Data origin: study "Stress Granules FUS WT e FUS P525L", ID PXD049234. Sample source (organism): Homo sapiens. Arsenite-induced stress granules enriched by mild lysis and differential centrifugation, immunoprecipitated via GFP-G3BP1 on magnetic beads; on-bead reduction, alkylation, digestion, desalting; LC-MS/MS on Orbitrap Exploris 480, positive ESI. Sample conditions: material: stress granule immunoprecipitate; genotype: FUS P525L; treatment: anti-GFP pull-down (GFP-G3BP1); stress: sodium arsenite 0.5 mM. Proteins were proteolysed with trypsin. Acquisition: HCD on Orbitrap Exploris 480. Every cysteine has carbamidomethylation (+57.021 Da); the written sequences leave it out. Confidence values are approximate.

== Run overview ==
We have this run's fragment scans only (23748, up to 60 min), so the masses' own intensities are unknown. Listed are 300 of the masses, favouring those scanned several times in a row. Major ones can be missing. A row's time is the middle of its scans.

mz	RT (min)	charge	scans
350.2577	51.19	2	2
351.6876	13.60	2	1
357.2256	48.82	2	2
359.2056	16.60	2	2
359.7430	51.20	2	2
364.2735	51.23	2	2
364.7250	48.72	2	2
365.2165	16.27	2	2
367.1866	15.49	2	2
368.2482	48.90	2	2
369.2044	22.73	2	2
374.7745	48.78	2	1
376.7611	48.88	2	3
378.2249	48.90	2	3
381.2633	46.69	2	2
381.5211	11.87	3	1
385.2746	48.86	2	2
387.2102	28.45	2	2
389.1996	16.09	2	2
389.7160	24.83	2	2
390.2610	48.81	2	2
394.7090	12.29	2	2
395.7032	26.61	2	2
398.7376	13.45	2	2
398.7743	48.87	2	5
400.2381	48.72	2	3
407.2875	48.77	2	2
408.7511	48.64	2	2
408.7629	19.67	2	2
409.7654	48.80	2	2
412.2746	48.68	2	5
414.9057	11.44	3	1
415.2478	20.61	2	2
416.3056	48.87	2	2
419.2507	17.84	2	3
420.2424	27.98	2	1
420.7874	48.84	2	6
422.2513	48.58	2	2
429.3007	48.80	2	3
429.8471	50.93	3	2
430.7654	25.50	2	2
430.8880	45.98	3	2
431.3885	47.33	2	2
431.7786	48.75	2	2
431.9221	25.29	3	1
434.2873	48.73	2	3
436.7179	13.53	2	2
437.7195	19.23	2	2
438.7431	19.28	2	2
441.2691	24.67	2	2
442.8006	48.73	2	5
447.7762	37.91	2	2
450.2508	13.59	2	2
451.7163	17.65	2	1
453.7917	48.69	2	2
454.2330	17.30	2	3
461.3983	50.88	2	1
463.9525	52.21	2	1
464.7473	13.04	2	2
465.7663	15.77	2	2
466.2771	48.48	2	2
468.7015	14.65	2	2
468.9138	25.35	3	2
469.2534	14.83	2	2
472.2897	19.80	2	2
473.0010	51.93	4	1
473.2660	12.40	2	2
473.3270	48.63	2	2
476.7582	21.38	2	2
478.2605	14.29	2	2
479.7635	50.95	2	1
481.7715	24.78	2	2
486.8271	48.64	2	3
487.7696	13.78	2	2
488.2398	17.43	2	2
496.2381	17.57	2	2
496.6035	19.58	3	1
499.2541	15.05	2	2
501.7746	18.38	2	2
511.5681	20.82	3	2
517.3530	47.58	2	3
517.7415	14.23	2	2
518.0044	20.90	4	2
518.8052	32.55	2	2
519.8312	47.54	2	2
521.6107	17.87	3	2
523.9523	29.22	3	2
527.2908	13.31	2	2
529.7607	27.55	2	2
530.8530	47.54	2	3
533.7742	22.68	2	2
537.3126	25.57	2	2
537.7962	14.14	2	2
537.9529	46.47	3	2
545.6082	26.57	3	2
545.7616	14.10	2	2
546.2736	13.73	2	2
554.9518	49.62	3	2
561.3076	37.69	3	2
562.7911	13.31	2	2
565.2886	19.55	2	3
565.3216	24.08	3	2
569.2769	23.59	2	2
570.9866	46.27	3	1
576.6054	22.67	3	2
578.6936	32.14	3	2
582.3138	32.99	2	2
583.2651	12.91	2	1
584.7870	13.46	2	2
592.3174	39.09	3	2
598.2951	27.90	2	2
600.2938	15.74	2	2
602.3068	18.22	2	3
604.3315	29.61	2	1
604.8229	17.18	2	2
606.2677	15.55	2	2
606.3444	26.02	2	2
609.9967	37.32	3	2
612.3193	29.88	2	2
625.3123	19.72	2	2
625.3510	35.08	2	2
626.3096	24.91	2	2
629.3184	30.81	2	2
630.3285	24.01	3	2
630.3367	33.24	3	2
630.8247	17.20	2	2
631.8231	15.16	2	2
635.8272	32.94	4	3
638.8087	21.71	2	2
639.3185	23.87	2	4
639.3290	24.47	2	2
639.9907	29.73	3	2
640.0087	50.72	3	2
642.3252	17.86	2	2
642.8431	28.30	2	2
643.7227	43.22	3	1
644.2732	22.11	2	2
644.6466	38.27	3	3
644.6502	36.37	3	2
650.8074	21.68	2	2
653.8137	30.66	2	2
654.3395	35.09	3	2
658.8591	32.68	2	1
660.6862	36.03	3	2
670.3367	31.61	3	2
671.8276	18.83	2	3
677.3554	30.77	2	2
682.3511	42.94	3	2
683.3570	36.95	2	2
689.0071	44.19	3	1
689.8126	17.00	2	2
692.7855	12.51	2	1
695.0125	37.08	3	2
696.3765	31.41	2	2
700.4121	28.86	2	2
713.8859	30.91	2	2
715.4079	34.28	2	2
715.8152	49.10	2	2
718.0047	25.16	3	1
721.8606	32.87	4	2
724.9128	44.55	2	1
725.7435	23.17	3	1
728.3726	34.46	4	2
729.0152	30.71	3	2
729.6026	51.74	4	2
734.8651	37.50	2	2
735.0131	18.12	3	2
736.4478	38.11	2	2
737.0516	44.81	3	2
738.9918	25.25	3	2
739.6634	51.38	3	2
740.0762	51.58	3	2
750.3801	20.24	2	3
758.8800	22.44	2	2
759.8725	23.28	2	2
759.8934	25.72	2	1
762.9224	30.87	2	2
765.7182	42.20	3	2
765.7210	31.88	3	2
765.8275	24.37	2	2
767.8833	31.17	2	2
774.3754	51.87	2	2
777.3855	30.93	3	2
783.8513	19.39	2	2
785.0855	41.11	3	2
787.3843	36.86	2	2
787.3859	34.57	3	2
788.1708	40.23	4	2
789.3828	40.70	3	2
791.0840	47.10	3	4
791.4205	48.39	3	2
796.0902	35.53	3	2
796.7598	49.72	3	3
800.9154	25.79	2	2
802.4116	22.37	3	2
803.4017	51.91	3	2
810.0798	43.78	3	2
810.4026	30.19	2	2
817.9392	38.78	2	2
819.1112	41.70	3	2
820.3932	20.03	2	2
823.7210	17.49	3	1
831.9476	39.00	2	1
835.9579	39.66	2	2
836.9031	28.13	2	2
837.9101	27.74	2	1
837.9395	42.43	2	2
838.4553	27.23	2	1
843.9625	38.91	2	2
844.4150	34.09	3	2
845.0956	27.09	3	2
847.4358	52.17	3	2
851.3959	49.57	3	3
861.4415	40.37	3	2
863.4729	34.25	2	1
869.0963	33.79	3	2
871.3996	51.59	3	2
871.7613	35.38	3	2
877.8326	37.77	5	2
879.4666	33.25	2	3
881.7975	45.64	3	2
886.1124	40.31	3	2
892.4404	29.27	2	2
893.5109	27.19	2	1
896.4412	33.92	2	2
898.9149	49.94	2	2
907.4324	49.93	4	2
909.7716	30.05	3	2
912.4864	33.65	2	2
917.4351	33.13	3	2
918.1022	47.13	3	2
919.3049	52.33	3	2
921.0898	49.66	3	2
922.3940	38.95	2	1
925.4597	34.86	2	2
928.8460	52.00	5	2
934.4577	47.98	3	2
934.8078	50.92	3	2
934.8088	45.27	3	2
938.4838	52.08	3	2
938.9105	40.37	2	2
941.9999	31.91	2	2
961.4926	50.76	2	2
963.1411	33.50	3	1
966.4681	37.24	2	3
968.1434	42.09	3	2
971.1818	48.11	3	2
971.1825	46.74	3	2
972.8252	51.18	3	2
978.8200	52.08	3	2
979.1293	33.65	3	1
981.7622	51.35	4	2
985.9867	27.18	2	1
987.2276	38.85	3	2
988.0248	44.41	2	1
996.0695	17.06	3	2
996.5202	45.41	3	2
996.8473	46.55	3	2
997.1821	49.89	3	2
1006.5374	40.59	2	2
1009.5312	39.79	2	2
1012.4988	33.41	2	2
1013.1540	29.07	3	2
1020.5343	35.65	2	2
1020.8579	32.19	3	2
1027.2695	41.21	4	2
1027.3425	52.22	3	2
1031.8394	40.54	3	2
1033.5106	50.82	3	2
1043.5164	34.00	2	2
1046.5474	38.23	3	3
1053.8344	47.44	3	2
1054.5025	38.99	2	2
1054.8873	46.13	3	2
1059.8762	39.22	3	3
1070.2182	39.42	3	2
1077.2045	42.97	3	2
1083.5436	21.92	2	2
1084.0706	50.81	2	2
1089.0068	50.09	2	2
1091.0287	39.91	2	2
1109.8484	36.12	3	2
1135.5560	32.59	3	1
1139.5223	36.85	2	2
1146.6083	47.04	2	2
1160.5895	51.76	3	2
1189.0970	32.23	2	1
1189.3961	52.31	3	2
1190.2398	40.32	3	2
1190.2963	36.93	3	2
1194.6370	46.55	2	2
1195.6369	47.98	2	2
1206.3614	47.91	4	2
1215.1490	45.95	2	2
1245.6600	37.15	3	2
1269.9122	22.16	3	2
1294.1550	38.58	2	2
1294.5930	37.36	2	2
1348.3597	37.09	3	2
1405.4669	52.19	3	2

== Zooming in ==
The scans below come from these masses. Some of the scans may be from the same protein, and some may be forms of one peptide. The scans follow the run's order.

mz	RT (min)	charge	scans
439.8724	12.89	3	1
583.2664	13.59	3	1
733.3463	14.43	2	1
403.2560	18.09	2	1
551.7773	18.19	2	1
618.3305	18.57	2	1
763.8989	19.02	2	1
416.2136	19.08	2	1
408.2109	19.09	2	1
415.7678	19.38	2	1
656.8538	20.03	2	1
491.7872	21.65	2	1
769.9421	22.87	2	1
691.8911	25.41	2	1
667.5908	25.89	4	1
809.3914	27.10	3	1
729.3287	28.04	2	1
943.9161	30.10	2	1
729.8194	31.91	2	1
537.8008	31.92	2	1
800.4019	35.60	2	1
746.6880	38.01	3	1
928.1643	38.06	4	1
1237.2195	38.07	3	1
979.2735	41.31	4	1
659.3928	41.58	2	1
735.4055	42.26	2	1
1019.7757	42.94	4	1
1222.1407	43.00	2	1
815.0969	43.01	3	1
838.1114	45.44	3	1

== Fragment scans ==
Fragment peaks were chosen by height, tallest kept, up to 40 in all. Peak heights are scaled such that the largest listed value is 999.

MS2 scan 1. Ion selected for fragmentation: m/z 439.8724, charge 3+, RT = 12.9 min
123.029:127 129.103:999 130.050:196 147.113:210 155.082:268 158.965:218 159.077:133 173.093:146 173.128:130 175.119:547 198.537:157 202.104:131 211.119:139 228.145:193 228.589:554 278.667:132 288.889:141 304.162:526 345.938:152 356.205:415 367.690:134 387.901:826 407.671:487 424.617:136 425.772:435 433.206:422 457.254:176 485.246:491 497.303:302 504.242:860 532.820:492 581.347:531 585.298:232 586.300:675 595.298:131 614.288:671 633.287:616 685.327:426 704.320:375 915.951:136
Proposed sequence: RAQEEAEAEER
Confidence: confident, 99%
Protein: Neurosecretory protein VGF (VGF, O15240)
Peak assignments: y1 = 175.119, b2-17 = 211.119, b2 = 228.145, y2 = 304.162, b3 = 356.205, y3 = 433.206, a4 = 457.254, b4 = 485.246, y4 = 504.242, b5 = 614.288, y5 = 633.287, b6 = 685.327, y6 = 704.320

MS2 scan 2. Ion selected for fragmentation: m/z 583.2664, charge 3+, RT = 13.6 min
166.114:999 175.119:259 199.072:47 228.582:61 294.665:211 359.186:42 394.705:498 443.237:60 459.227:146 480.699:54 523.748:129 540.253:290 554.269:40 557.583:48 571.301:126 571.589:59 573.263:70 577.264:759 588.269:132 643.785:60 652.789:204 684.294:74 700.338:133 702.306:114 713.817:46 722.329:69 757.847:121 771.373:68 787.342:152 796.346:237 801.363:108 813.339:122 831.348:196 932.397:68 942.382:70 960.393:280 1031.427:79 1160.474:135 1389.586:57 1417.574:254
Proposed sequence: ESAREEEEAEQERR
Confidence: confident, 99%
Protein: Neurosecretory protein VGF (VGF, O15240)
Peak assignments: y2^2+ = 166.114, y1 = 175.119, b2-18 = 199.072, y4^2+ = 294.665, y5^2+ = 359.186, y6^2+ = 394.705, y3-17 = 443.237, y7^2+ = 459.227, b8^2+ = 480.699, y8^2+ = 523.748, y13^3+ = 540.253, y4-17 = 571.301, b5 = 573.263, prec-18^3+ = 577.264, y9^2+ = 588.269, y10-18^2+ = 643.785, y10^2+ = 652.789, b6-18 = 684.294, y5-17 = 700.338, b6 = 702.306, y11-17^2+ = 722.329, y12-17^2+ = 757.847, y6-17 = 771.373, b13^2+ = 787.342, y13-17^2+ = 801.363, b7-18 = 813.339, b7 = 831.348, a8 = 932.397, b8-18 = 942.382, b8 = 960.393, b9 = 1031.427, b10 = 1160.474, a12 = 1389.586, b12 = 1417.574

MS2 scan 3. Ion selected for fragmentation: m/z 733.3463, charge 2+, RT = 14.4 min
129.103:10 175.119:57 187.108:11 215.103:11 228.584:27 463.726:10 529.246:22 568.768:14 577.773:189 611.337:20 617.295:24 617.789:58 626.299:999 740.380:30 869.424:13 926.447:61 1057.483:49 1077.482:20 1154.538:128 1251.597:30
Proposed sequence: VDPPMGEEGNHKR
Confidence: confident, 99%
Protein: La-related protein 1 (LARP1, Q6PKG0)
Peak assignments: y1 = 175.119, a2 = 187.108, b2 = 215.103, y8^2+ = 463.726, y9^2+ = 529.246, y10-18^2+ = 568.768, y10^2+ = 577.773, y5 = 611.337, y11-18^2+ = 617.295, y11-17^2+ = 617.789, y11^2+ = 626.299, y6 = 740.380, y7 = 869.424, y8 = 926.447, y9 = 1057.483, y10 = 1154.538, y11 = 1251.597

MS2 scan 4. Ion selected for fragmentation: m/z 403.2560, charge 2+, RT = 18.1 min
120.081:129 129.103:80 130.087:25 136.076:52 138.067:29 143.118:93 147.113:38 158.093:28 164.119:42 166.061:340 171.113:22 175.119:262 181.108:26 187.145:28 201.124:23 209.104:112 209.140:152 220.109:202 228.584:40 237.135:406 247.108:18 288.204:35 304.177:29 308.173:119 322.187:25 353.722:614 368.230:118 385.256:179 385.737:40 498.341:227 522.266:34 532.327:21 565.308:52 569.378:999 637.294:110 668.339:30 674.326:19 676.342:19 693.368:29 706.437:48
Proposed sequence: VHAIPLR
Confidence: confident, 99%
Protein: Guanine nucleotide-binding protein G(I)/G(S)/G(T) subunit beta-2 (GNB2, P62879) (or a close relative)
Peak assignments: y1-17 = 158.093, y1 = 175.119, int. HA-28 = 181.108, int. HA = 209.104, a2 = 209.140, b2 = 237.135, y2 = 288.204, b3 = 308.173, int. HAI = 322.187, y6^2+ = 353.722, y3-17 = 368.230, y3 = 385.256, y4 = 498.341, y5 = 569.378, y6 = 706.437

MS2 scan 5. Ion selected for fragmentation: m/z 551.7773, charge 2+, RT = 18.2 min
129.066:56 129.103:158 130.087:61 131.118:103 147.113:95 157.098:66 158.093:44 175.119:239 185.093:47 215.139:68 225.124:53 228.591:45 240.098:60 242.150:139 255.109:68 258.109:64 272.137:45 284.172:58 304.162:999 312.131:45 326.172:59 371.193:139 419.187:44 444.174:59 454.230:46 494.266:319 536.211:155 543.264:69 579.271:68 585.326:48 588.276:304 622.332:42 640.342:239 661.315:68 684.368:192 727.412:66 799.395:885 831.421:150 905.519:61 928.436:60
Proposed sequence: DRGLLEDER
Confidence: confident, 99%
Protein: RNA-binding protein MEX3A (MEX3A, A1L020)
Peak assignments: y1-17 = 158.093, y1 = 175.119, b2-17 = 255.109, b2 = 272.137, y2 = 304.162, b3-17 = 312.131, y3 = 419.187, y8^2+ = 494.266, prec-17^2+ = 543.264, y5 = 661.315, b6 = 684.368, b7 = 799.395, y7 = 831.421, b8 = 928.436

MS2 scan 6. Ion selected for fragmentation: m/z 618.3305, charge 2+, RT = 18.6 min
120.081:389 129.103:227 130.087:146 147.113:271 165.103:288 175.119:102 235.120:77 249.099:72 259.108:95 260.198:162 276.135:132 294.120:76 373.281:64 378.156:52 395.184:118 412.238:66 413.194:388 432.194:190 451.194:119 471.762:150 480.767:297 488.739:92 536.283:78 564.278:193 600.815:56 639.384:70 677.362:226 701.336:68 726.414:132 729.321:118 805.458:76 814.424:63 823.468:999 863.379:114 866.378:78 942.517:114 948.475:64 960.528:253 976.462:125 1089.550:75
Proposed sequence: FQHPSHELLK
Confidence: confident, 99%
Protein: La-related protein 1 (LARP1, Q6PKG0) (or a close relative)
Peak assignments: Imm-F = 120.081, y1-18 = 129.103, y1-17 = 130.087, y1 = 147.113, int. HP = 235.120, b2-17 = 259.108, y2 = 260.198, b2 = 276.135, y3 = 373.281, b3-18 = 395.184, y7^2+ = 412.238, b3 = 413.194, b7^2+ = 432.194, int. PSHE = 451.194, y8-18^2+ = 471.762, y8^2+ = 480.767, b8^2+ = 488.739, y9-17^2+ = 536.283, int. PSHEL = 564.278, y5 = 639.384, int. PSHELL = 677.362, y6 = 726.414, y7-18 = 805.458, y7 = 823.468, b7 = 863.379, y8-18 = 942.517, a8 = 948.475, y8 = 960.528, b8 = 976.462, b9 = 1089.550

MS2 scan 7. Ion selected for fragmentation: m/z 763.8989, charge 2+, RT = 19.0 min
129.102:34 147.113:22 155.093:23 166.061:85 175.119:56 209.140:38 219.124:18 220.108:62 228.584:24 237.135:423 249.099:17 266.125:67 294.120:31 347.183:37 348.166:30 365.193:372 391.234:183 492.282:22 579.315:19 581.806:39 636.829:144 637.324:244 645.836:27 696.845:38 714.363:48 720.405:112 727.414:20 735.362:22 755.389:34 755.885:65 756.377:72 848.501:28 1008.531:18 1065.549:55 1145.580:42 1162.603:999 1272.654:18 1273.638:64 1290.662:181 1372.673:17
Proposed sequence: VHQPGCKPLSTFR
Confidence: confident, 99%
Protein: RNA-binding protein MEX3A (MEX3A, A1L020)
Peak assignments: y1 = 175.119, a2 = 209.140, b2-18 = 219.124, b2 = 237.135, int. HQ = 266.125, b3-18 = 347.183, b3-17 = 348.166, b3 = 365.193, y10^2+ = 581.806, y11-18^2+ = 636.829, y11-17^2+ = 637.324, y11^2+ = 645.836, y12^2+ = 714.363, y6 = 720.405, prec-17^2+ = 755.389, y7 = 848.501, y8 = 1008.531, y9 = 1065.549, y10-17 = 1145.580, y10 = 1162.603, y11-18 = 1272.654, y11-17 = 1273.638, y11 = 1290.662

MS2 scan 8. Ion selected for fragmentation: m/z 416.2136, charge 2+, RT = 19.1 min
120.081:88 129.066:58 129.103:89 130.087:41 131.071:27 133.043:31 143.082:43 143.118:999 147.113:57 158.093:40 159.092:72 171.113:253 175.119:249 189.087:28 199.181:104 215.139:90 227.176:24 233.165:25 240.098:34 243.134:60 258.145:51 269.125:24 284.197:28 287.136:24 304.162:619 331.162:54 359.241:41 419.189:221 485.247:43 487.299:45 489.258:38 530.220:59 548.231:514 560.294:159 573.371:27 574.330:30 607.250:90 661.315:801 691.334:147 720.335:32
Relative to scan 5, this peptide measures about 271.13 Da lighter. Recurring here: that scan's y1, y2, y3 and y5.
Proposed sequence: GLLEDER
Confidence: confident, 99%
Protein: RNA-binding protein MEX3A (MEX3A, A1L020) (or a close relative)
Peak assignments: a2 = 143.118, y1-17 = 158.093, b2 = 171.113, y1 = 175.119, int. LL-28 = 199.181, int. LE-28 = 215.139, int. LL = 227.176, int. LE = 243.134, b3 = 284.197, y2-17 = 287.136, y2 = 304.162, y5^2+ = 331.162, y3 = 419.189, y4-18 = 530.220, y4 = 548.231, y5 = 661.315

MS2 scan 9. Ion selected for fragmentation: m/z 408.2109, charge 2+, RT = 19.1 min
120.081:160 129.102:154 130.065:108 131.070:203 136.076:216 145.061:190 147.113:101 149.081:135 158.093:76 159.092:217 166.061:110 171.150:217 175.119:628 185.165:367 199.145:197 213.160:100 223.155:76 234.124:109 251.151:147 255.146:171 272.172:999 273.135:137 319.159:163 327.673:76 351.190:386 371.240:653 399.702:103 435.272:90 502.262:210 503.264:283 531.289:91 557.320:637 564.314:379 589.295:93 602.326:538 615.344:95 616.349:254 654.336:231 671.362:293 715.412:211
Proposed sequence: GSNWVPR
Confidence: confident, 99%
Protein: Eukaryotic translation initiation factor 4 gamma 1 (EIF4G1, Q04637)
Peak assignments: b2 = 145.061, y1-17 = 158.093, Imm-W = 159.092, y1 = 175.119, y2-17 = 255.146, y2 = 272.172, y5-17^2+ = 327.673, y3 = 371.240, prec-17^2+ = 399.702, y4 = 557.320, y5-17 = 654.336, y5 = 671.362

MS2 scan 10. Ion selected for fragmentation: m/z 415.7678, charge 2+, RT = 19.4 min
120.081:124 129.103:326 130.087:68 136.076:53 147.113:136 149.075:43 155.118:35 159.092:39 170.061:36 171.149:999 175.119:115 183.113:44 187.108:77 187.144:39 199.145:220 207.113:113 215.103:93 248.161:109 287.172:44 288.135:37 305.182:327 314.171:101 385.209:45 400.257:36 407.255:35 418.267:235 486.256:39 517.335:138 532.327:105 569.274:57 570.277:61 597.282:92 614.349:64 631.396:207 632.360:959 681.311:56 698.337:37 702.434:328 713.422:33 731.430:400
Proposed sequence: KAVLMIR
Confidence: fairly confident, 90%
Protein: Catenin alpha-2 (CTNNA2, P26232) (or a close relative)
Peak assignments: y1 = 175.119, b2-17 = 183.113, prec-17^2+ = 407.255, y4 = 532.327, y5 = 631.396, y6 = 702.434
Probable co-eluting peptide: VVDVIGTK/2 at m/z 415.75, with y1 = 147.113, b2 = 199.145, y2 = 248.161, y3 = 305.182, b3 = 314.171, y4 = 418.267, y5 = 517.335, y6 = 632.360, y7 = 731.430

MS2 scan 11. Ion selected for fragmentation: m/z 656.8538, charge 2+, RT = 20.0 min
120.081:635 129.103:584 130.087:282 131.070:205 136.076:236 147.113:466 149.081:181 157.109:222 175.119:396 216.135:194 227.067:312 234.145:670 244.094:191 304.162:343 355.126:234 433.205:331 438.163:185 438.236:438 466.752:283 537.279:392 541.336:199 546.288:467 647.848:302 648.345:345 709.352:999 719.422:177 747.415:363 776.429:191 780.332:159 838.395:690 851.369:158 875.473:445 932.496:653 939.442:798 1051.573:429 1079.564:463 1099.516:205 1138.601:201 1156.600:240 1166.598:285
Proposed sequence: RPPGEPLQGFSK
Confidence: confident, 99%
Protein: RNA-binding protein MEX3A (MEX3A, A1L020)
Peak assignments: Imm-F = 120.081, y1-18 = 129.103, y1-17 = 130.087, y1 = 147.113, y2-18 = 216.135, y2 = 234.145, y4 = 438.236, b9^2+ = 466.752, b5 = 537.279, prec-18^2+ = 647.848, prec-17^2+ = 648.345, a7 = 719.422, b7 = 747.415, y7 = 776.429, b8 = 875.473, b9 = 932.496, a10 = 1051.573, b10 = 1079.564, y11-18 = 1138.601, y11 = 1156.600, b11 = 1166.598
Probable co-eluting peptide: EDQTEYLEER/2 at m/z 656.29, with y1 = 175.119, y2 = 304.162, y3 = 433.205, y4 = 546.288, y5 = 709.352, y6 = 838.395, y7 = 939.442

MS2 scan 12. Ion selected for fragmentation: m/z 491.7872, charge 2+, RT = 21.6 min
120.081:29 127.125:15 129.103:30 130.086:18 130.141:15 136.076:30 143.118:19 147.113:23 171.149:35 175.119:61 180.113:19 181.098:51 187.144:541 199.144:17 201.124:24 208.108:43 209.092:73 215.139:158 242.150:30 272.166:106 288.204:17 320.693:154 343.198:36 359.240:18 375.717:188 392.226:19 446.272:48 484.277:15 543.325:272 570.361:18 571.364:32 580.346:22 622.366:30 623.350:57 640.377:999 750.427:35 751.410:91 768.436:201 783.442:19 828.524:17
Proposed sequence: TLQPPSALR
Confidence: confident, 99%
Protein: Neurosecretory protein VGF (VGF, O15240)
Peak assignments: y1 = 175.119, a2 = 187.144, b2 = 215.139, int. LQ = 242.150, y5^2+ = 272.166, y2 = 288.204, y6^2+ = 320.693, b3 = 343.198, y3 = 359.240, y7-18^2+ = 375.717, y4 = 446.272, y5 = 543.325, y6-18 = 622.366, y6-17 = 623.350, y6 = 640.377, y7-18 = 750.427, y7-17 = 751.410, y7 = 768.436

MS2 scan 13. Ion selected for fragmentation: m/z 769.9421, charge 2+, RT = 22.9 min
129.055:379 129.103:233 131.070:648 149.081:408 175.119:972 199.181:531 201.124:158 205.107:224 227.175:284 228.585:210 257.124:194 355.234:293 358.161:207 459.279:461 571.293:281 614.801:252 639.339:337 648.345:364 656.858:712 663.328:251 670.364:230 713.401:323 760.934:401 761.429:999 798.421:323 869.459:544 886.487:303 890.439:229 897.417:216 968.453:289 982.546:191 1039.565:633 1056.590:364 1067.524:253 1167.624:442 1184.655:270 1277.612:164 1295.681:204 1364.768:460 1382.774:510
Proposed sequence: LLQQGLAQVEAGRR
Confidence: confident, 99%
Protein: Neurosecretory protein VGF (VGF, O15240)
Peak assignments: y1 = 175.119, a2 = 199.181, b2 = 227.175, int. QQ = 257.124, b3 = 355.234, y4 = 459.279, y5-17 = 571.293, y12-17^2+ = 648.345, y12^2+ = 656.858, y6-17 = 670.364, y13^2+ = 713.401, prec-18^2+ = 760.934, prec-17^2+ = 761.429, y7-17 = 798.421, y8-17 = 869.459, y8 = 886.487, y9-17 = 982.546, y10-17 = 1039.565, y10 = 1056.590, y11-17 = 1167.624, y11 = 1184.655, y12-17 = 1295.681, b13 = 1364.768

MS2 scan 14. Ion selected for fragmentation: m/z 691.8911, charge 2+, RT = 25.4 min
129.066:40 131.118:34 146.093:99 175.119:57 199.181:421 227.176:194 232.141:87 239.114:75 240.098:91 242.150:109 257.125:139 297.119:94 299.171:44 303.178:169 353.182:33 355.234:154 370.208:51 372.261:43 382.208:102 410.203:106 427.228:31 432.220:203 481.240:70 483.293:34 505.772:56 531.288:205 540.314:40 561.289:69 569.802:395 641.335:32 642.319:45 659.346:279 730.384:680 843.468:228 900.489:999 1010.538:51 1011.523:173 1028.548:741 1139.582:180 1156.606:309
Compared with scan 13, this peptide measures about 156.10 Da lighter. The peaks in common include scan 13's b2, b3 and y1. Moved by the same mass: that scan's y4 to 303.178 (y3 here), y8 to 730.384 (y7 here), y10 to 900.489 (y9 here), y11 to 1028.548 (y10 here).
Proposed sequence: LLQQGLAQVEAGR
Confidence: confident, 99%
Protein: Neurosecretory protein VGF (VGF, O15240)
Peak assignments: int. AG = 129.066, y1 = 175.119, a2 = 199.181, b2 = 227.176, y2 = 232.141, int. LQ = 242.150, int. QQ = 257.125, int. QGL = 299.171, y3 = 303.178, b3 = 355.234, int. LQQ = 370.208, int. LQQG = 427.228, y4 = 432.220, b4 = 483.293, y10-18^2+ = 505.772, y5 = 531.288, b5 = 540.314, y11-18^2+ = 569.802, y6-18 = 641.335, y6-17 = 642.319, y6 = 659.346, y7 = 730.384, y8 = 843.468, y9 = 900.489, y10-18 = 1010.538, y10-17 = 1011.523, y10 = 1028.548, y11-17 = 1139.582, y11 = 1156.606

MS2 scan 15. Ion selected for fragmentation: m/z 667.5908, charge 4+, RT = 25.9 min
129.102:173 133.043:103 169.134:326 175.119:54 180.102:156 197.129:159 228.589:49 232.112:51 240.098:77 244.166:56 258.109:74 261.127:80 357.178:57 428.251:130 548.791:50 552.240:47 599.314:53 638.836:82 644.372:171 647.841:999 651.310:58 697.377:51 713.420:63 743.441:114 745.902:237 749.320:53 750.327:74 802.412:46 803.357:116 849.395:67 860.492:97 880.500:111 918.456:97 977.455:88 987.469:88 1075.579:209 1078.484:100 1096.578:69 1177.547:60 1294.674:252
Proposed sequence: LKGSSNTTECVPVPTSEHVAEIVGR
Confidence: fairly confident, 90%
Protein: RNA-binding protein MEX3A (MEX3A, A1L020)
Peak assignments: Imm-C(cam) = 133.043, int. VP-28 = 169.134, y1 = 175.119, int. VP = 197.129, y10^2+ = 548.791, int. PTSEH = 552.240, y11^2+ = 599.314, y12-18^2+ = 638.836, y6 = 644.372, y12^2+ = 647.841, int. PTSEHV = 651.310, y13^2+ = 697.377, y7 = 743.441, y14^2+ = 745.902, y8 = 880.500, b9 = 918.456, b10 = 1078.484, y10 = 1096.578, b11 = 1177.547, y12 = 1294.674

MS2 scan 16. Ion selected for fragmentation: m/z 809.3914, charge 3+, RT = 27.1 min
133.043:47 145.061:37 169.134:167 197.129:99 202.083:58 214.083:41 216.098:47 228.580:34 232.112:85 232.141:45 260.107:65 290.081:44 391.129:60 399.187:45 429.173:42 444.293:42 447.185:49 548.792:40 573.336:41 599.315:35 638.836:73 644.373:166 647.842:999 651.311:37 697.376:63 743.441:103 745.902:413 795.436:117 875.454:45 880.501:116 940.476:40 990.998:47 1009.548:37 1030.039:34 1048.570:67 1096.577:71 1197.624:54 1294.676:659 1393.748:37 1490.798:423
Relative to scan 15, the neutral mass is about 241.18 Da lighter. Recurring here: that scan's y8, y10, y10^2+, y11^2+, y12, y12^2+, y13^2+ and y14^2+.
Proposed sequence: GSSNTTECVPVPTSEHVAEIVGR
Confidence: confident, 99%
Protein: RNA-binding protein MEX3A (MEX3A, A1L020)
Peak assignments: Imm-C(cam) = 133.043, b2 = 145.061, int. VP-28 = 169.134, int. VP = 197.129, int. SN = 202.083, b3-18 = 214.083, int. NT = 216.098, int. CV-28 = 232.112, y2 = 232.141, int. CV = 260.107, int. EC = 290.081, int. TEC = 391.129, b5-18 = 429.173, y4 = 444.293, b5 = 447.185, y10^2+ = 548.792, y5 = 573.336, y11^2+ = 599.315, y12-18^2+ = 638.836, y6 = 644.373, y12^2+ = 647.842, int. PTSEHV = 651.311, y13^2+ = 697.376, y7 = 743.441, y14^2+ = 745.902, y15^2+ = 795.436, y16^2+ = 875.454, y8 = 880.501, y9 = 1009.548, y10 = 1096.577, y11 = 1197.624, y12 = 1294.676, y13 = 1393.748, y14 = 1490.798

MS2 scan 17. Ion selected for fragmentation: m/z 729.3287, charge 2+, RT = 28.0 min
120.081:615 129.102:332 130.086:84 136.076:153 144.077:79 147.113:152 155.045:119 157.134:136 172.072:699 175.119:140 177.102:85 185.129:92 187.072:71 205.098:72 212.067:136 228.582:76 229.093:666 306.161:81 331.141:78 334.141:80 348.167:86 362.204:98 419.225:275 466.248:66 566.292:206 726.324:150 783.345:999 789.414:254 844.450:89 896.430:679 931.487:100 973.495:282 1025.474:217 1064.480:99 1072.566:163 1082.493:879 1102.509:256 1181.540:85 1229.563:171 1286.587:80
Proposed sequence: NGGFGELGCFGGSAK
Confidence: confident, 99%
Protein: RNA-binding protein MEX3A (MEX3A, A1L020)
Peak assignments: Imm-F = 120.081, y1-18 = 129.102, y1-17 = 130.086, a2 = 144.077, y1 = 147.113, b2-17 = 155.045, b2 = 172.072, int. GF-28 = 177.102, int. GE = 187.072, int. GF = 205.098, b3-17 = 212.067, b3 = 229.093, int. FGE = 334.141, y4 = 362.204, y5 = 419.225, y6 = 566.292, y7 = 726.324, y8 = 783.345, y9 = 896.430, y10 = 1025.474, y11-18 = 1064.480, y11 = 1082.493, y12 = 1229.563, y13 = 1286.587

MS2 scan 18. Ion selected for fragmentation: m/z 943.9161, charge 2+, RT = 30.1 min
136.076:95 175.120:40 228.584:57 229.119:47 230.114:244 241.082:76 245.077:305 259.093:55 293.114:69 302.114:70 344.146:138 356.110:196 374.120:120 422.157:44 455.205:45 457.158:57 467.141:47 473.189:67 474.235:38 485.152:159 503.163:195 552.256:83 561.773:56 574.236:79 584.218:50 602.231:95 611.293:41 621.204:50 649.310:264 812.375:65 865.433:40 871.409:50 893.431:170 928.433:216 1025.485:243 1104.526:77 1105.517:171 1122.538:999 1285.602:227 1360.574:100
Proposed sequence: EEDEVYPPGPYHPFPN
Confidence: confident, 99%
Protein: Neurosecretory protein VGF (VGF, O15240)
Peak assignments: Imm-Y = 136.076, int. EV = 229.119, y2 = 230.114, b2-18 = 241.082, int. ED = 245.077, b2 = 259.093, int. DEV = 344.146, b3-18 = 356.110, b3 = 374.120, int. GPYH = 455.205, int. EDEV = 473.189, y4 = 474.235, b4-18 = 485.152, b4 = 503.163, int. PGPYH = 552.256, y10^2+ = 561.773, a5 = 574.236, b5-18 = 584.218, b5 = 602.231, y5 = 611.293, int. PPGPYH = 649.310, y7 = 871.409, y8 = 928.433, y9 = 1025.485, y10-17 = 1105.517, y10 = 1122.538, y11 = 1285.602

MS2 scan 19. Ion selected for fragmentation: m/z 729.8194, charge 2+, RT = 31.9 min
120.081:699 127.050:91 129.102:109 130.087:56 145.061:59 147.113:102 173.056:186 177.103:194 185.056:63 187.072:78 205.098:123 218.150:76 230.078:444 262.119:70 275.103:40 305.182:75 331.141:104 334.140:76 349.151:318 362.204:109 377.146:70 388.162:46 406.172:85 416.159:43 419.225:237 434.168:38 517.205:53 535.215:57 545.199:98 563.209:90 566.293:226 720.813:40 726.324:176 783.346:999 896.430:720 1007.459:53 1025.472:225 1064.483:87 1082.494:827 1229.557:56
Against scan 17, this peptide measures about 0.98 Da heavier. Shared peaks include that scan's y5, y6, y7, y8, y9, y10, y11 and y12. Moved by the same mass: scan 17's b2 to 173.056, b3 to 230.078.
Proposed sequence: N(deam)GGFGELGCFGGSAK
Confidence: confident, 99%
Protein: RNA-binding protein MEX3A (MEX3A, A1L020)
Peak assignments: Imm-F = 120.081, y1-18 = 129.102, y1-17 = 130.087, a2 = 145.061, y1 = 147.113, b2 = 173.056, int. GF-28 = 177.103, int. GE = 187.072, int. GF = 205.098, y2 = 218.150, b3 = 230.078, int. GGF = 262.119, y3 = 305.182, int. LGC = 331.141, int. FGE = 334.140, a4 = 349.151, y4 = 362.204, b4 = 377.146, a5 = 406.172, b5-18 = 416.159, y5 = 419.225, b5 = 434.168, a6 = 535.215, b6-18 = 545.199, b6 = 563.209, y6 = 566.293, prec-18^2+ = 720.813, y7 = 726.324, y8 = 783.346, y9 = 896.430, y10-18 = 1007.459, y10 = 1025.472, y11-18 = 1064.483, y11 = 1082.494, y12 = 1229.557

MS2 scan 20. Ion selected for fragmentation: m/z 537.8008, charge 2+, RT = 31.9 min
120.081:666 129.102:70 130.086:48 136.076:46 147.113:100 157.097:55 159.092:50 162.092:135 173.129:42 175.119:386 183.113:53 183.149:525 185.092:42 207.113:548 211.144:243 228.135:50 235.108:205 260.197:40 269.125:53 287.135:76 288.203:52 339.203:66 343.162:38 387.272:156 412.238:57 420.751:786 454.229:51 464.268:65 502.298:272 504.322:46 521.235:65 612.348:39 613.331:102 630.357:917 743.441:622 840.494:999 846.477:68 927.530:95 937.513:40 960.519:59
Proposed sequence: FSPLQDVLR
Confidence: confident, 99%
Protein: Spindle and centriole-associated protein 1 (SPICE1, Q8N0Z3)
Peak assignments: Imm-F = 120.081, int. SP-28 = 157.097, y1 = 175.119, int. PL-28 = 183.149, int. SP = 185.092, a2 = 207.113, int. PL = 211.144, b2 = 235.108, y2 = 288.203, int. PLQ = 339.203, int. QDV = 343.162, y3 = 387.272, y7-17^2+ = 412.238, y7^2+ = 420.751, int. PLQD = 454.229, y8^2+ = 464.268, y4 = 502.298, y5-18 = 612.348, y5-17 = 613.331, y5 = 630.357, y6 = 743.441, y7 = 840.494, y8 = 927.530

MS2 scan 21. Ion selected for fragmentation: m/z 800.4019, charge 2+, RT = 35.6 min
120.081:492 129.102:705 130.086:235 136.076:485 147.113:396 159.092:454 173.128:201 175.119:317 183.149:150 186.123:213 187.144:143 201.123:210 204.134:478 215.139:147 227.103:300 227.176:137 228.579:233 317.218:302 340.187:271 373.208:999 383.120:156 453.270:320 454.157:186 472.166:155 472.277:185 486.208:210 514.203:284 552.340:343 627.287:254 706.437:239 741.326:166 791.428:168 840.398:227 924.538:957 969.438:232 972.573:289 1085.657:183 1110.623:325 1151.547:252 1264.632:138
Proposed sequence: EDSSAWPELLVPEK
Confidence: fairly confident, 90%
Protein: Kinesin-like protein KIF26A (KIF26A, Q9ULI4)
Peak assignments: y1-18 = 129.102, y1-17 = 130.086, y1 = 147.113, Imm-W = 159.092, int. PEL = 340.187, y3 = 373.208, int. PELL = 453.270, b5-18 = 472.166, y4 = 472.277, int. PELLV = 552.340, y8 = 924.538, y9 = 1110.623

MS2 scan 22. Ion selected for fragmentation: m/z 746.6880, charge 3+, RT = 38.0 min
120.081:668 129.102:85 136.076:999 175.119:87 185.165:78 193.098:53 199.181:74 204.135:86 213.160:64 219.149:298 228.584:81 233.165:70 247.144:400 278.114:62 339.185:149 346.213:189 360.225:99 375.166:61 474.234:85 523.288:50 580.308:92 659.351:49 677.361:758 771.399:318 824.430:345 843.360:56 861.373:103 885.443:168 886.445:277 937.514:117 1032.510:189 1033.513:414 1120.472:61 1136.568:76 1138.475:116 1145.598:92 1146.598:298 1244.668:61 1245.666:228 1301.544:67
Proposed sequence: LGEQGGDFGYGGYLFPGYGVGK
Confidence: fairly confident, 90%
Protein: RNA-binding protein MEX3A (MEX3A, A1L020)
Peak assignments: Imm-F = 120.081, y1-18 = 129.102, Imm-Y = 136.076, y2 = 204.135, int. GYG = 278.114, y7^2+ = 339.185, y4 = 360.225, int. PGYG = 375.166, int. PGYGV = 474.234, y5 = 523.288, y6 = 580.308, y7 = 677.361, y8 = 824.430, b9-18 = 843.360, b9 = 861.373, y9 = 937.514, b12-18 = 1120.472, b12 = 1138.475, b13 = 1301.544
Probable co-eluting peptide: FVVLFNPLEQER/2 at m/z 745.91, with y1 = 175.119, b2 = 247.144, b3 = 346.213, y6 = 771.399, y7 = 885.443, y8 = 1032.510, y9 = 1145.598, y10 = 1244.668

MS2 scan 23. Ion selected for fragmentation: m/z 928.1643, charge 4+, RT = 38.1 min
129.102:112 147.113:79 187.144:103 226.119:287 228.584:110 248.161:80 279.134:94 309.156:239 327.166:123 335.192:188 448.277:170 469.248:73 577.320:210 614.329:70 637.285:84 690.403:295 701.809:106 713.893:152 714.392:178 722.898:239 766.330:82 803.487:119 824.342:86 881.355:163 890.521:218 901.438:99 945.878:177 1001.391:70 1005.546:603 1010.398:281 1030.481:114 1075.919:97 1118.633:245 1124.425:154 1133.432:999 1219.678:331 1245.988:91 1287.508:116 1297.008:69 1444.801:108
Proposed sequence: RKEAEGTEEGGEEEDDEEMDPQTIDSLIELSTK
Confidence: confident, 99%
Protein: Neurosecretory protein VGF (VGF, O15240)
Peak assignments: y1-18 = 129.102, y1 = 147.113, int. PQ = 226.119, y2 = 248.161, int. PQT-18 = 309.156, int. PQT = 327.166, y3 = 335.192, y4 = 448.277, y5 = 577.320, b5 = 614.329, b12^2+ = 637.285, y6 = 690.403, b13^2+ = 701.809, y13-18^2+ = 713.893, y13-17^2+ = 714.392, y13^2+ = 722.898, b14^2+ = 766.330, y7 = 803.487, b16^2+ = 881.355, y8 = 890.521, b8 = 901.438, b17^2+ = 945.878, b18-18^2+ = 1001.391, y9 = 1005.546, b18^2+ = 1010.398, b9 = 1030.481, b19^2+ = 1075.919, y10 = 1118.633, b20-18^2+ = 1124.425, b20^2+ = 1133.432, y11 = 1219.678, b22^2+ = 1245.988, b23-18^2+ = 1287.508, y13 = 1444.801

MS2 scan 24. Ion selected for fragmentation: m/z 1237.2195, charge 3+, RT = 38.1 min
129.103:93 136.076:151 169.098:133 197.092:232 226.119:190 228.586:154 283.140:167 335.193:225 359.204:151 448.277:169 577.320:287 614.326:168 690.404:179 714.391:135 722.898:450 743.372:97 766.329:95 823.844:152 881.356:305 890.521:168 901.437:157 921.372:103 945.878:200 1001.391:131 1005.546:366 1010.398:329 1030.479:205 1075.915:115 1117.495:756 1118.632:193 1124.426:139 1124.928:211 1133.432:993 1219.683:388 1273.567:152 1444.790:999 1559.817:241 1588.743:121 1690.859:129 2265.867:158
Same neutral mass as scan 23, at another charge and at about the same time. Recurring here: that scan's y5, y6, y8, y9, y10, y11, y13 and y13^2+.
Proposed sequence: RKEAEGTEEGGEEEDDEEMDPQTIDSLIELSTK
Confidence: confident, 99%
Protein: Neurosecretory protein VGF (VGF, O15240)
Peak assignments: y1-18 = 129.103, int. PQ = 226.119, y3 = 335.193, y4 = 448.277, y5 = 577.320, b5 = 614.326, y6 = 690.404, y13-17^2+ = 714.391, y13^2+ = 722.898, b14^2+ = 766.329, b15^2+ = 823.844, b16^2+ = 881.356, y8 = 890.521, b8 = 901.437, b17^2+ = 945.878, b18-18^2+ = 1001.391, y9 = 1005.546, b18^2+ = 1010.398, b9 = 1030.479, b19^2+ = 1075.915, y10 = 1118.632, b20-18^2+ = 1124.426, b20-17^2+ = 1124.928, b20^2+ = 1133.432, y11 = 1219.683, b12 = 1273.567, y13 = 1444.790, y14 = 1559.817, y15 = 1690.859, b20 = 2265.867

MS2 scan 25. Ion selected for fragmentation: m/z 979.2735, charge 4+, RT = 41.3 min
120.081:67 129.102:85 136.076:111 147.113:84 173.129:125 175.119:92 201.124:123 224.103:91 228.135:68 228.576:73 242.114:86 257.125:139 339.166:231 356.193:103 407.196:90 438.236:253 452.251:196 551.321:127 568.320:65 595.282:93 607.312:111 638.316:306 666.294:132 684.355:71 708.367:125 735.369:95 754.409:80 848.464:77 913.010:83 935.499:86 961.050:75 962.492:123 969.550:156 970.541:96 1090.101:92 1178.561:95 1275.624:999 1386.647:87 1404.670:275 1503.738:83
Proposed sequence: QQVQQLQVLLLQAHGGTLPGSITVEPSENLQSLMEK
Confidence: fairly confident, 90%
Protein: Chromosome-associated kinesin KIF4A (KIF4A, O95239)
Peak assignments: y1-18 = 129.102, y1 = 147.113, int. SI-28 = 173.129, int. SI = 201.124, int. PGS-18 = 224.103, int. QV = 228.135, int. PGS = 242.114, b2 = 257.125, b3-17 = 339.166, b3 = 356.193, y3 = 407.196, b5-17 = 595.282, y5 = 607.312, y11^2+ = 638.316, b6-17 = 708.367, y6 = 735.369, b17-18^2+ = 913.010, b8-17 = 935.499, y8 = 962.492, b18-18^2+ = 969.550, b21-18^2+ = 1090.101, y11 = 1275.624, y12-18 = 1386.647, y12 = 1404.670, y13 = 1503.738

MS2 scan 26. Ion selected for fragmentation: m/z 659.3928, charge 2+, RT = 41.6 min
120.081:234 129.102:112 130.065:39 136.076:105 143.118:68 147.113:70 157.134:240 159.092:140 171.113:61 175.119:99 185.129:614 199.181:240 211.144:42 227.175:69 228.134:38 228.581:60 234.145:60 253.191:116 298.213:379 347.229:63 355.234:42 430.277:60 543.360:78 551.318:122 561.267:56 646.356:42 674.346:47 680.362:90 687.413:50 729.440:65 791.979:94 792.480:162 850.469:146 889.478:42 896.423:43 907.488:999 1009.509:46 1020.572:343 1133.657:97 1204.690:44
Proposed sequence: LALIGGLEGFLSK
Confidence: confident, 99%
Protein: Pentatricopeptide repeat-containing protein 1, mitochondrial (PTCD1, O75127)
Peak assignments: Imm-F = 120.081, y1-18 = 129.102, int. IG-28 = 143.118, y1 = 147.113, a2 = 157.134, int. IG = 171.113, b2 = 185.129, int. LI-28 = 199.181, int. LI = 227.175, int. IGG = 228.134, y2 = 234.145, b3 = 298.213, y3 = 347.229, int. ALIG = 355.234, y5 = 551.318, y6 = 680.362, y8 = 850.469, y9-18 = 889.478, y9 = 907.488, y10 = 1020.572, y11 = 1133.657, y12 = 1204.690

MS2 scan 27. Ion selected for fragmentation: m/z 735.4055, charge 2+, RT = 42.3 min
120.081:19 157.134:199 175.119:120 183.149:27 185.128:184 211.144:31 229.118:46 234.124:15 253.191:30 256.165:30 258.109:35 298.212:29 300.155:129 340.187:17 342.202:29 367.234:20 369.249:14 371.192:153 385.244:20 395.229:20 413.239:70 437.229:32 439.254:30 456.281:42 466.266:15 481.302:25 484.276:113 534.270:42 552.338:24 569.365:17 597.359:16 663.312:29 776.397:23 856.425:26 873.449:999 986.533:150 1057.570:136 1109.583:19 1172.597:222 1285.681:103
Proposed sequence: LALADPLSTEQRR
Confidence: doubtful, 30%
Close rivals: LALAPDLSTEQRR (doubtful, 20%)
Peak assignments under the best match: a2 = 157.134, y1 = 175.119, b2 = 185.128, int. ALA = 256.165, b3 = 298.212, int. LAD = 300.155, b4 = 369.249, int. ALAD = 371.192, a5 = 456.281, b5-18 = 466.266, b5 = 484.276, y6 = 776.397, y8 = 986.533, y10 = 1172.597, y11 = 1285.681

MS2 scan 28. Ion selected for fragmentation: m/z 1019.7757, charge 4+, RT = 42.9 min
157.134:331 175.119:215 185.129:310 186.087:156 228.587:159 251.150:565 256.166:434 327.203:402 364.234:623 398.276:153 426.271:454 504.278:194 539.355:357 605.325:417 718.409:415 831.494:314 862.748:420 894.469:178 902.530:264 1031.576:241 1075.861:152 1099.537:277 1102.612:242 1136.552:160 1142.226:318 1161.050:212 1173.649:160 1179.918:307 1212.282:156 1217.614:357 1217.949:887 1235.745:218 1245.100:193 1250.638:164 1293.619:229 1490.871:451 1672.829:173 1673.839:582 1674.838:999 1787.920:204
Proposed sequence: ALAAVLLQALDRPASPPAPSGSQQGPEEEAAEALLTETVR with a sodium ion in place of a proton (+21.982 Da); the site is not settled
Confidence: fairly confident, 90%
Protein: Neurosecretory protein VGF (VGF, O15240)
Peak assignments: a2 = 157.134, y1 = 175.119, b2 = 185.129, int. QG = 186.087, b3 = 256.166, b4 = 327.203, a5 = 398.276, b5 = 426.271, y4 = 504.278, b6 = 539.355, y5 = 605.325, y6 = 718.409, y7 = 831.494, y8 = 902.530, y9 = 1031.576, y31^3+ = 1075.861, y32^3+ = 1099.537, y10 = 1102.612, y33^3+ = 1142.226, y22^2+ = 1161.050, y11 = 1173.649, y34^3+ = 1179.918, y35^3+ = 1217.614, y35^3+ iso1 = 1217.949, b12 = 1235.745, y24^2+ = 1245.100, y36^3+ = 1250.638, y25^2+ = 1293.619, b15 = 1490.871

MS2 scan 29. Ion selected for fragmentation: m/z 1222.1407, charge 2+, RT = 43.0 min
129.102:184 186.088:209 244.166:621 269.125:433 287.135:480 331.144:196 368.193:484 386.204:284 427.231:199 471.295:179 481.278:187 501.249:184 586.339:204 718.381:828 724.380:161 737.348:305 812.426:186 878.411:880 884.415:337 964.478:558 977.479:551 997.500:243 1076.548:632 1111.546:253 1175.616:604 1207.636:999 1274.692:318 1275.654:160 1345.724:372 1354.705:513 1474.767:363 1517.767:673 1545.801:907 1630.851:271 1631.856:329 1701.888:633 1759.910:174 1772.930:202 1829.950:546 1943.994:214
Proposed sequence: GLLCGLGAGVAEAVVVVCPMETIK
Confidence: confident, 98%
Protein: Tricarboxylate transport protein, mitochondrial (SLC25A1, P53007)
Peak assignments: y1-18 = 129.102, int. GAG = 186.088, int. LCG = 331.144, b5 = 501.249, y6 = 718.381, b8-18 = 724.380, y7 = 878.411, y8 = 977.479, y9 = 1076.548, y10 = 1175.616, y11 = 1274.692, y12 = 1345.724, y13 = 1474.767, y14 = 1545.801, y16 = 1701.888, y17 = 1772.930, y18 = 1829.950

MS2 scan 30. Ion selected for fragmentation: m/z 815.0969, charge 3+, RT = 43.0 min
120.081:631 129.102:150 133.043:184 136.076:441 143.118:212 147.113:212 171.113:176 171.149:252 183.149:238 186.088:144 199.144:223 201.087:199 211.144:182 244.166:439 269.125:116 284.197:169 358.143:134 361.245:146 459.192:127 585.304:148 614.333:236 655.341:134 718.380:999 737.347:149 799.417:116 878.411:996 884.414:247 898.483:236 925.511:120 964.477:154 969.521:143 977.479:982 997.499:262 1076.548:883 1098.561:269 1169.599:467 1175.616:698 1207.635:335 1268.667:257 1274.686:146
Same neutral mass as scan 29, at another charge and at about the same time. Recurring here: scan 29's y6, y7, y8, y9, y10 and y11.
Proposed sequence: GLLCGLGAGVAEAVVVVCPMETIK
Confidence: confident, 99%
Protein: Tricarboxylate transport protein, mitochondrial (SLC25A1, P53007)
Peak assignments: y1-18 = 129.102, Imm-C(cam) = 133.043, a2 = 143.118, y1 = 147.113, b2 = 171.113, int. VV-28 = 171.149, int. GAG = 186.088, int. VV = 199.144, int. AE = 201.087, b3 = 284.197, int. PME = 358.143, y3 = 361.245, int. PMET = 459.192, b6 = 614.333, y6 = 718.380, b9 = 799.417, y7 = 878.411, b10 = 898.483, b11 = 969.521, y8 = 977.479, y9 = 1076.548, b12 = 1098.561, b13 = 1169.599, y10 = 1175.616, b14 = 1268.667, y11 = 1274.686

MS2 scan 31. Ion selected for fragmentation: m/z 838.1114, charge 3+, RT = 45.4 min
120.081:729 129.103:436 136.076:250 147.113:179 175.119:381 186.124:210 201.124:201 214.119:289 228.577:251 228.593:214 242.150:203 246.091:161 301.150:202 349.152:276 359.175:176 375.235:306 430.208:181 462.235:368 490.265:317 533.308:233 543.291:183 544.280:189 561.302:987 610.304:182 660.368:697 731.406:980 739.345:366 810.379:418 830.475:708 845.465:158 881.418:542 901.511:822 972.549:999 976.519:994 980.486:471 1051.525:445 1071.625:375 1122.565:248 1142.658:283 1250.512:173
Proposed sequence: VNSFLPPACLAEAAVAAVAVADTVR
Confidence: confident, 99%
Protein: Kinesin-like protein KIF26A (KIF26A, Q9ULI4)
Peak assignments: Imm-F = 120.081, y1 = 175.119, a2 = 186.124, int. TV = 201.124, b2 = 214.119, int. AAV = 242.150, b3 = 301.150, int. NSF = 349.152, y3 = 375.235, b4-18 = 430.208, int. NSFL = 462.235, y4 = 490.265, a5 = 533.308, b5-18 = 543.291, b5-17 = 544.280, b5 = 561.302, int. PPACLA = 610.304, y6 = 660.368, y7 = 731.406, y8 = 830.475, y9 = 901.511, y10 = 972.549, y20^2+ = 976.519, y11 = 1071.625, y12 = 1142.658

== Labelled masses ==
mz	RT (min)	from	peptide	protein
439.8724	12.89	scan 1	RAQEEAEAEER	VGF
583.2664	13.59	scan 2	ESAREEEEAEQERR	VGF
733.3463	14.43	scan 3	VDPPMGEEGNHKR	LARP1
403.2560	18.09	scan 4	VHAIPLR	GNB2 (or a close relative)
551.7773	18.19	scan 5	DRGLLEDER	MEX3A
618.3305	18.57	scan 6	FQHPSHELLK	LARP1 (or a close relative)
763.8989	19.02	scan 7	VHQPGCKPLSTFR	MEX3A
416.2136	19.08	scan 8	GLLEDER	MEX3A (or a close relative)
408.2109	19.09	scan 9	GSNWVPR	EIF4G1
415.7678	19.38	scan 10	KAVLMIR	CTNNA2 (or a close relative)
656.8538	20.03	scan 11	RPPGEPLQGFSK	MEX3A
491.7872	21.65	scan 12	TLQPPSALR	VGF
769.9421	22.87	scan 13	LLQQGLAQVEAGRR	VGF
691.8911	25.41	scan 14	LLQQGLAQVEAGR	VGF
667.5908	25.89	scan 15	LKGSSNTTECVPVPTSEHVAEIVGR	MEX3A
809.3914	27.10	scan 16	GSSNTTECVPVPTSEHVAEIVGR	MEX3A
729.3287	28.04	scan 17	NGGFGELGCFGGSAK	MEX3A
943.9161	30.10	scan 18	EEDEVYPPGPYHPFPN	VGF
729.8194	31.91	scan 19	N(deam)GGFGELGCFGGSAK	MEX3A
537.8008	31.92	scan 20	FSPLQDVLR	SPICE1
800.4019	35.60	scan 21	EDSSAWPELLVPEK	KIF26A
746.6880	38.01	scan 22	LGEQGGDFGYGGYLFPGYGVGK	MEX3A
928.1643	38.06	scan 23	RKEAEGTEEGGEEEDDEEMDPQTIDSLIELSTK	VGF
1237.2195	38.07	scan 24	RKEAEGTEEGGEEEDDEEMDPQTIDSLIELSTK	VGF
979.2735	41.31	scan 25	QQVQQLQVLLLQAHGGTLPGSITVEPSENLQSLMEK	KIF4A
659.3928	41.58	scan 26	LALIGGLEGFLSK	PTCD1
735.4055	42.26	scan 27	LALADPLSTEQRR (only a guess)	-
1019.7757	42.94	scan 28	ALAAVLLQALDRPASPPAPSGSQQGPEEEAAEALLTETVR + a sodium ion in place of a proton (+21.982 Da) (site open)	VGF
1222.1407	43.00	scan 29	GLLCGLGAGVAEAVVVVCPMETIK	SLC25A1
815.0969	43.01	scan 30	GLLCGLGAGVAEAVVVVCPMETIK	SLC25A1
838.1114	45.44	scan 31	VNSFLPPACLAEAAVAAVAVADTVR	KIF26A

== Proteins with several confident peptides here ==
- Scans 1, 2, 12, 13, 14, 18, 23, 24 and 28: 8 peptides of Neurosecretory protein VGF (VGF, O15240). These scans cover residues 81-120, 296-309, 359-372, 429-461, 533-548, 554-562 and 585-595 of its 615 residues.
- Scans 3 and 6: 2 peptides of La-related protein 1 (LARP1, Q6PKG0). These scans cover residues 872-881 and 1026-1038 of its 1096 residues. 1 of the peptides could also come from a close relative.
- Scans 5, 7, 8, 11, 15, 16, 17, 19 and 22: 8 peptides of RNA-binding protein MEX3A (MEX3A, A1L020). These scans cover residues 13-36, 126-150, 323-335, 356-377 and 443-454 of its 520 residues. 1 of the peptides could also come from a close relative.
- Scans 21 and 31: 2 peptides of Kinesin-like protein KIF26A (KIF26A, Q9ULI4). These scans cover residues 236-260 and 925-938 of its 1882 residues.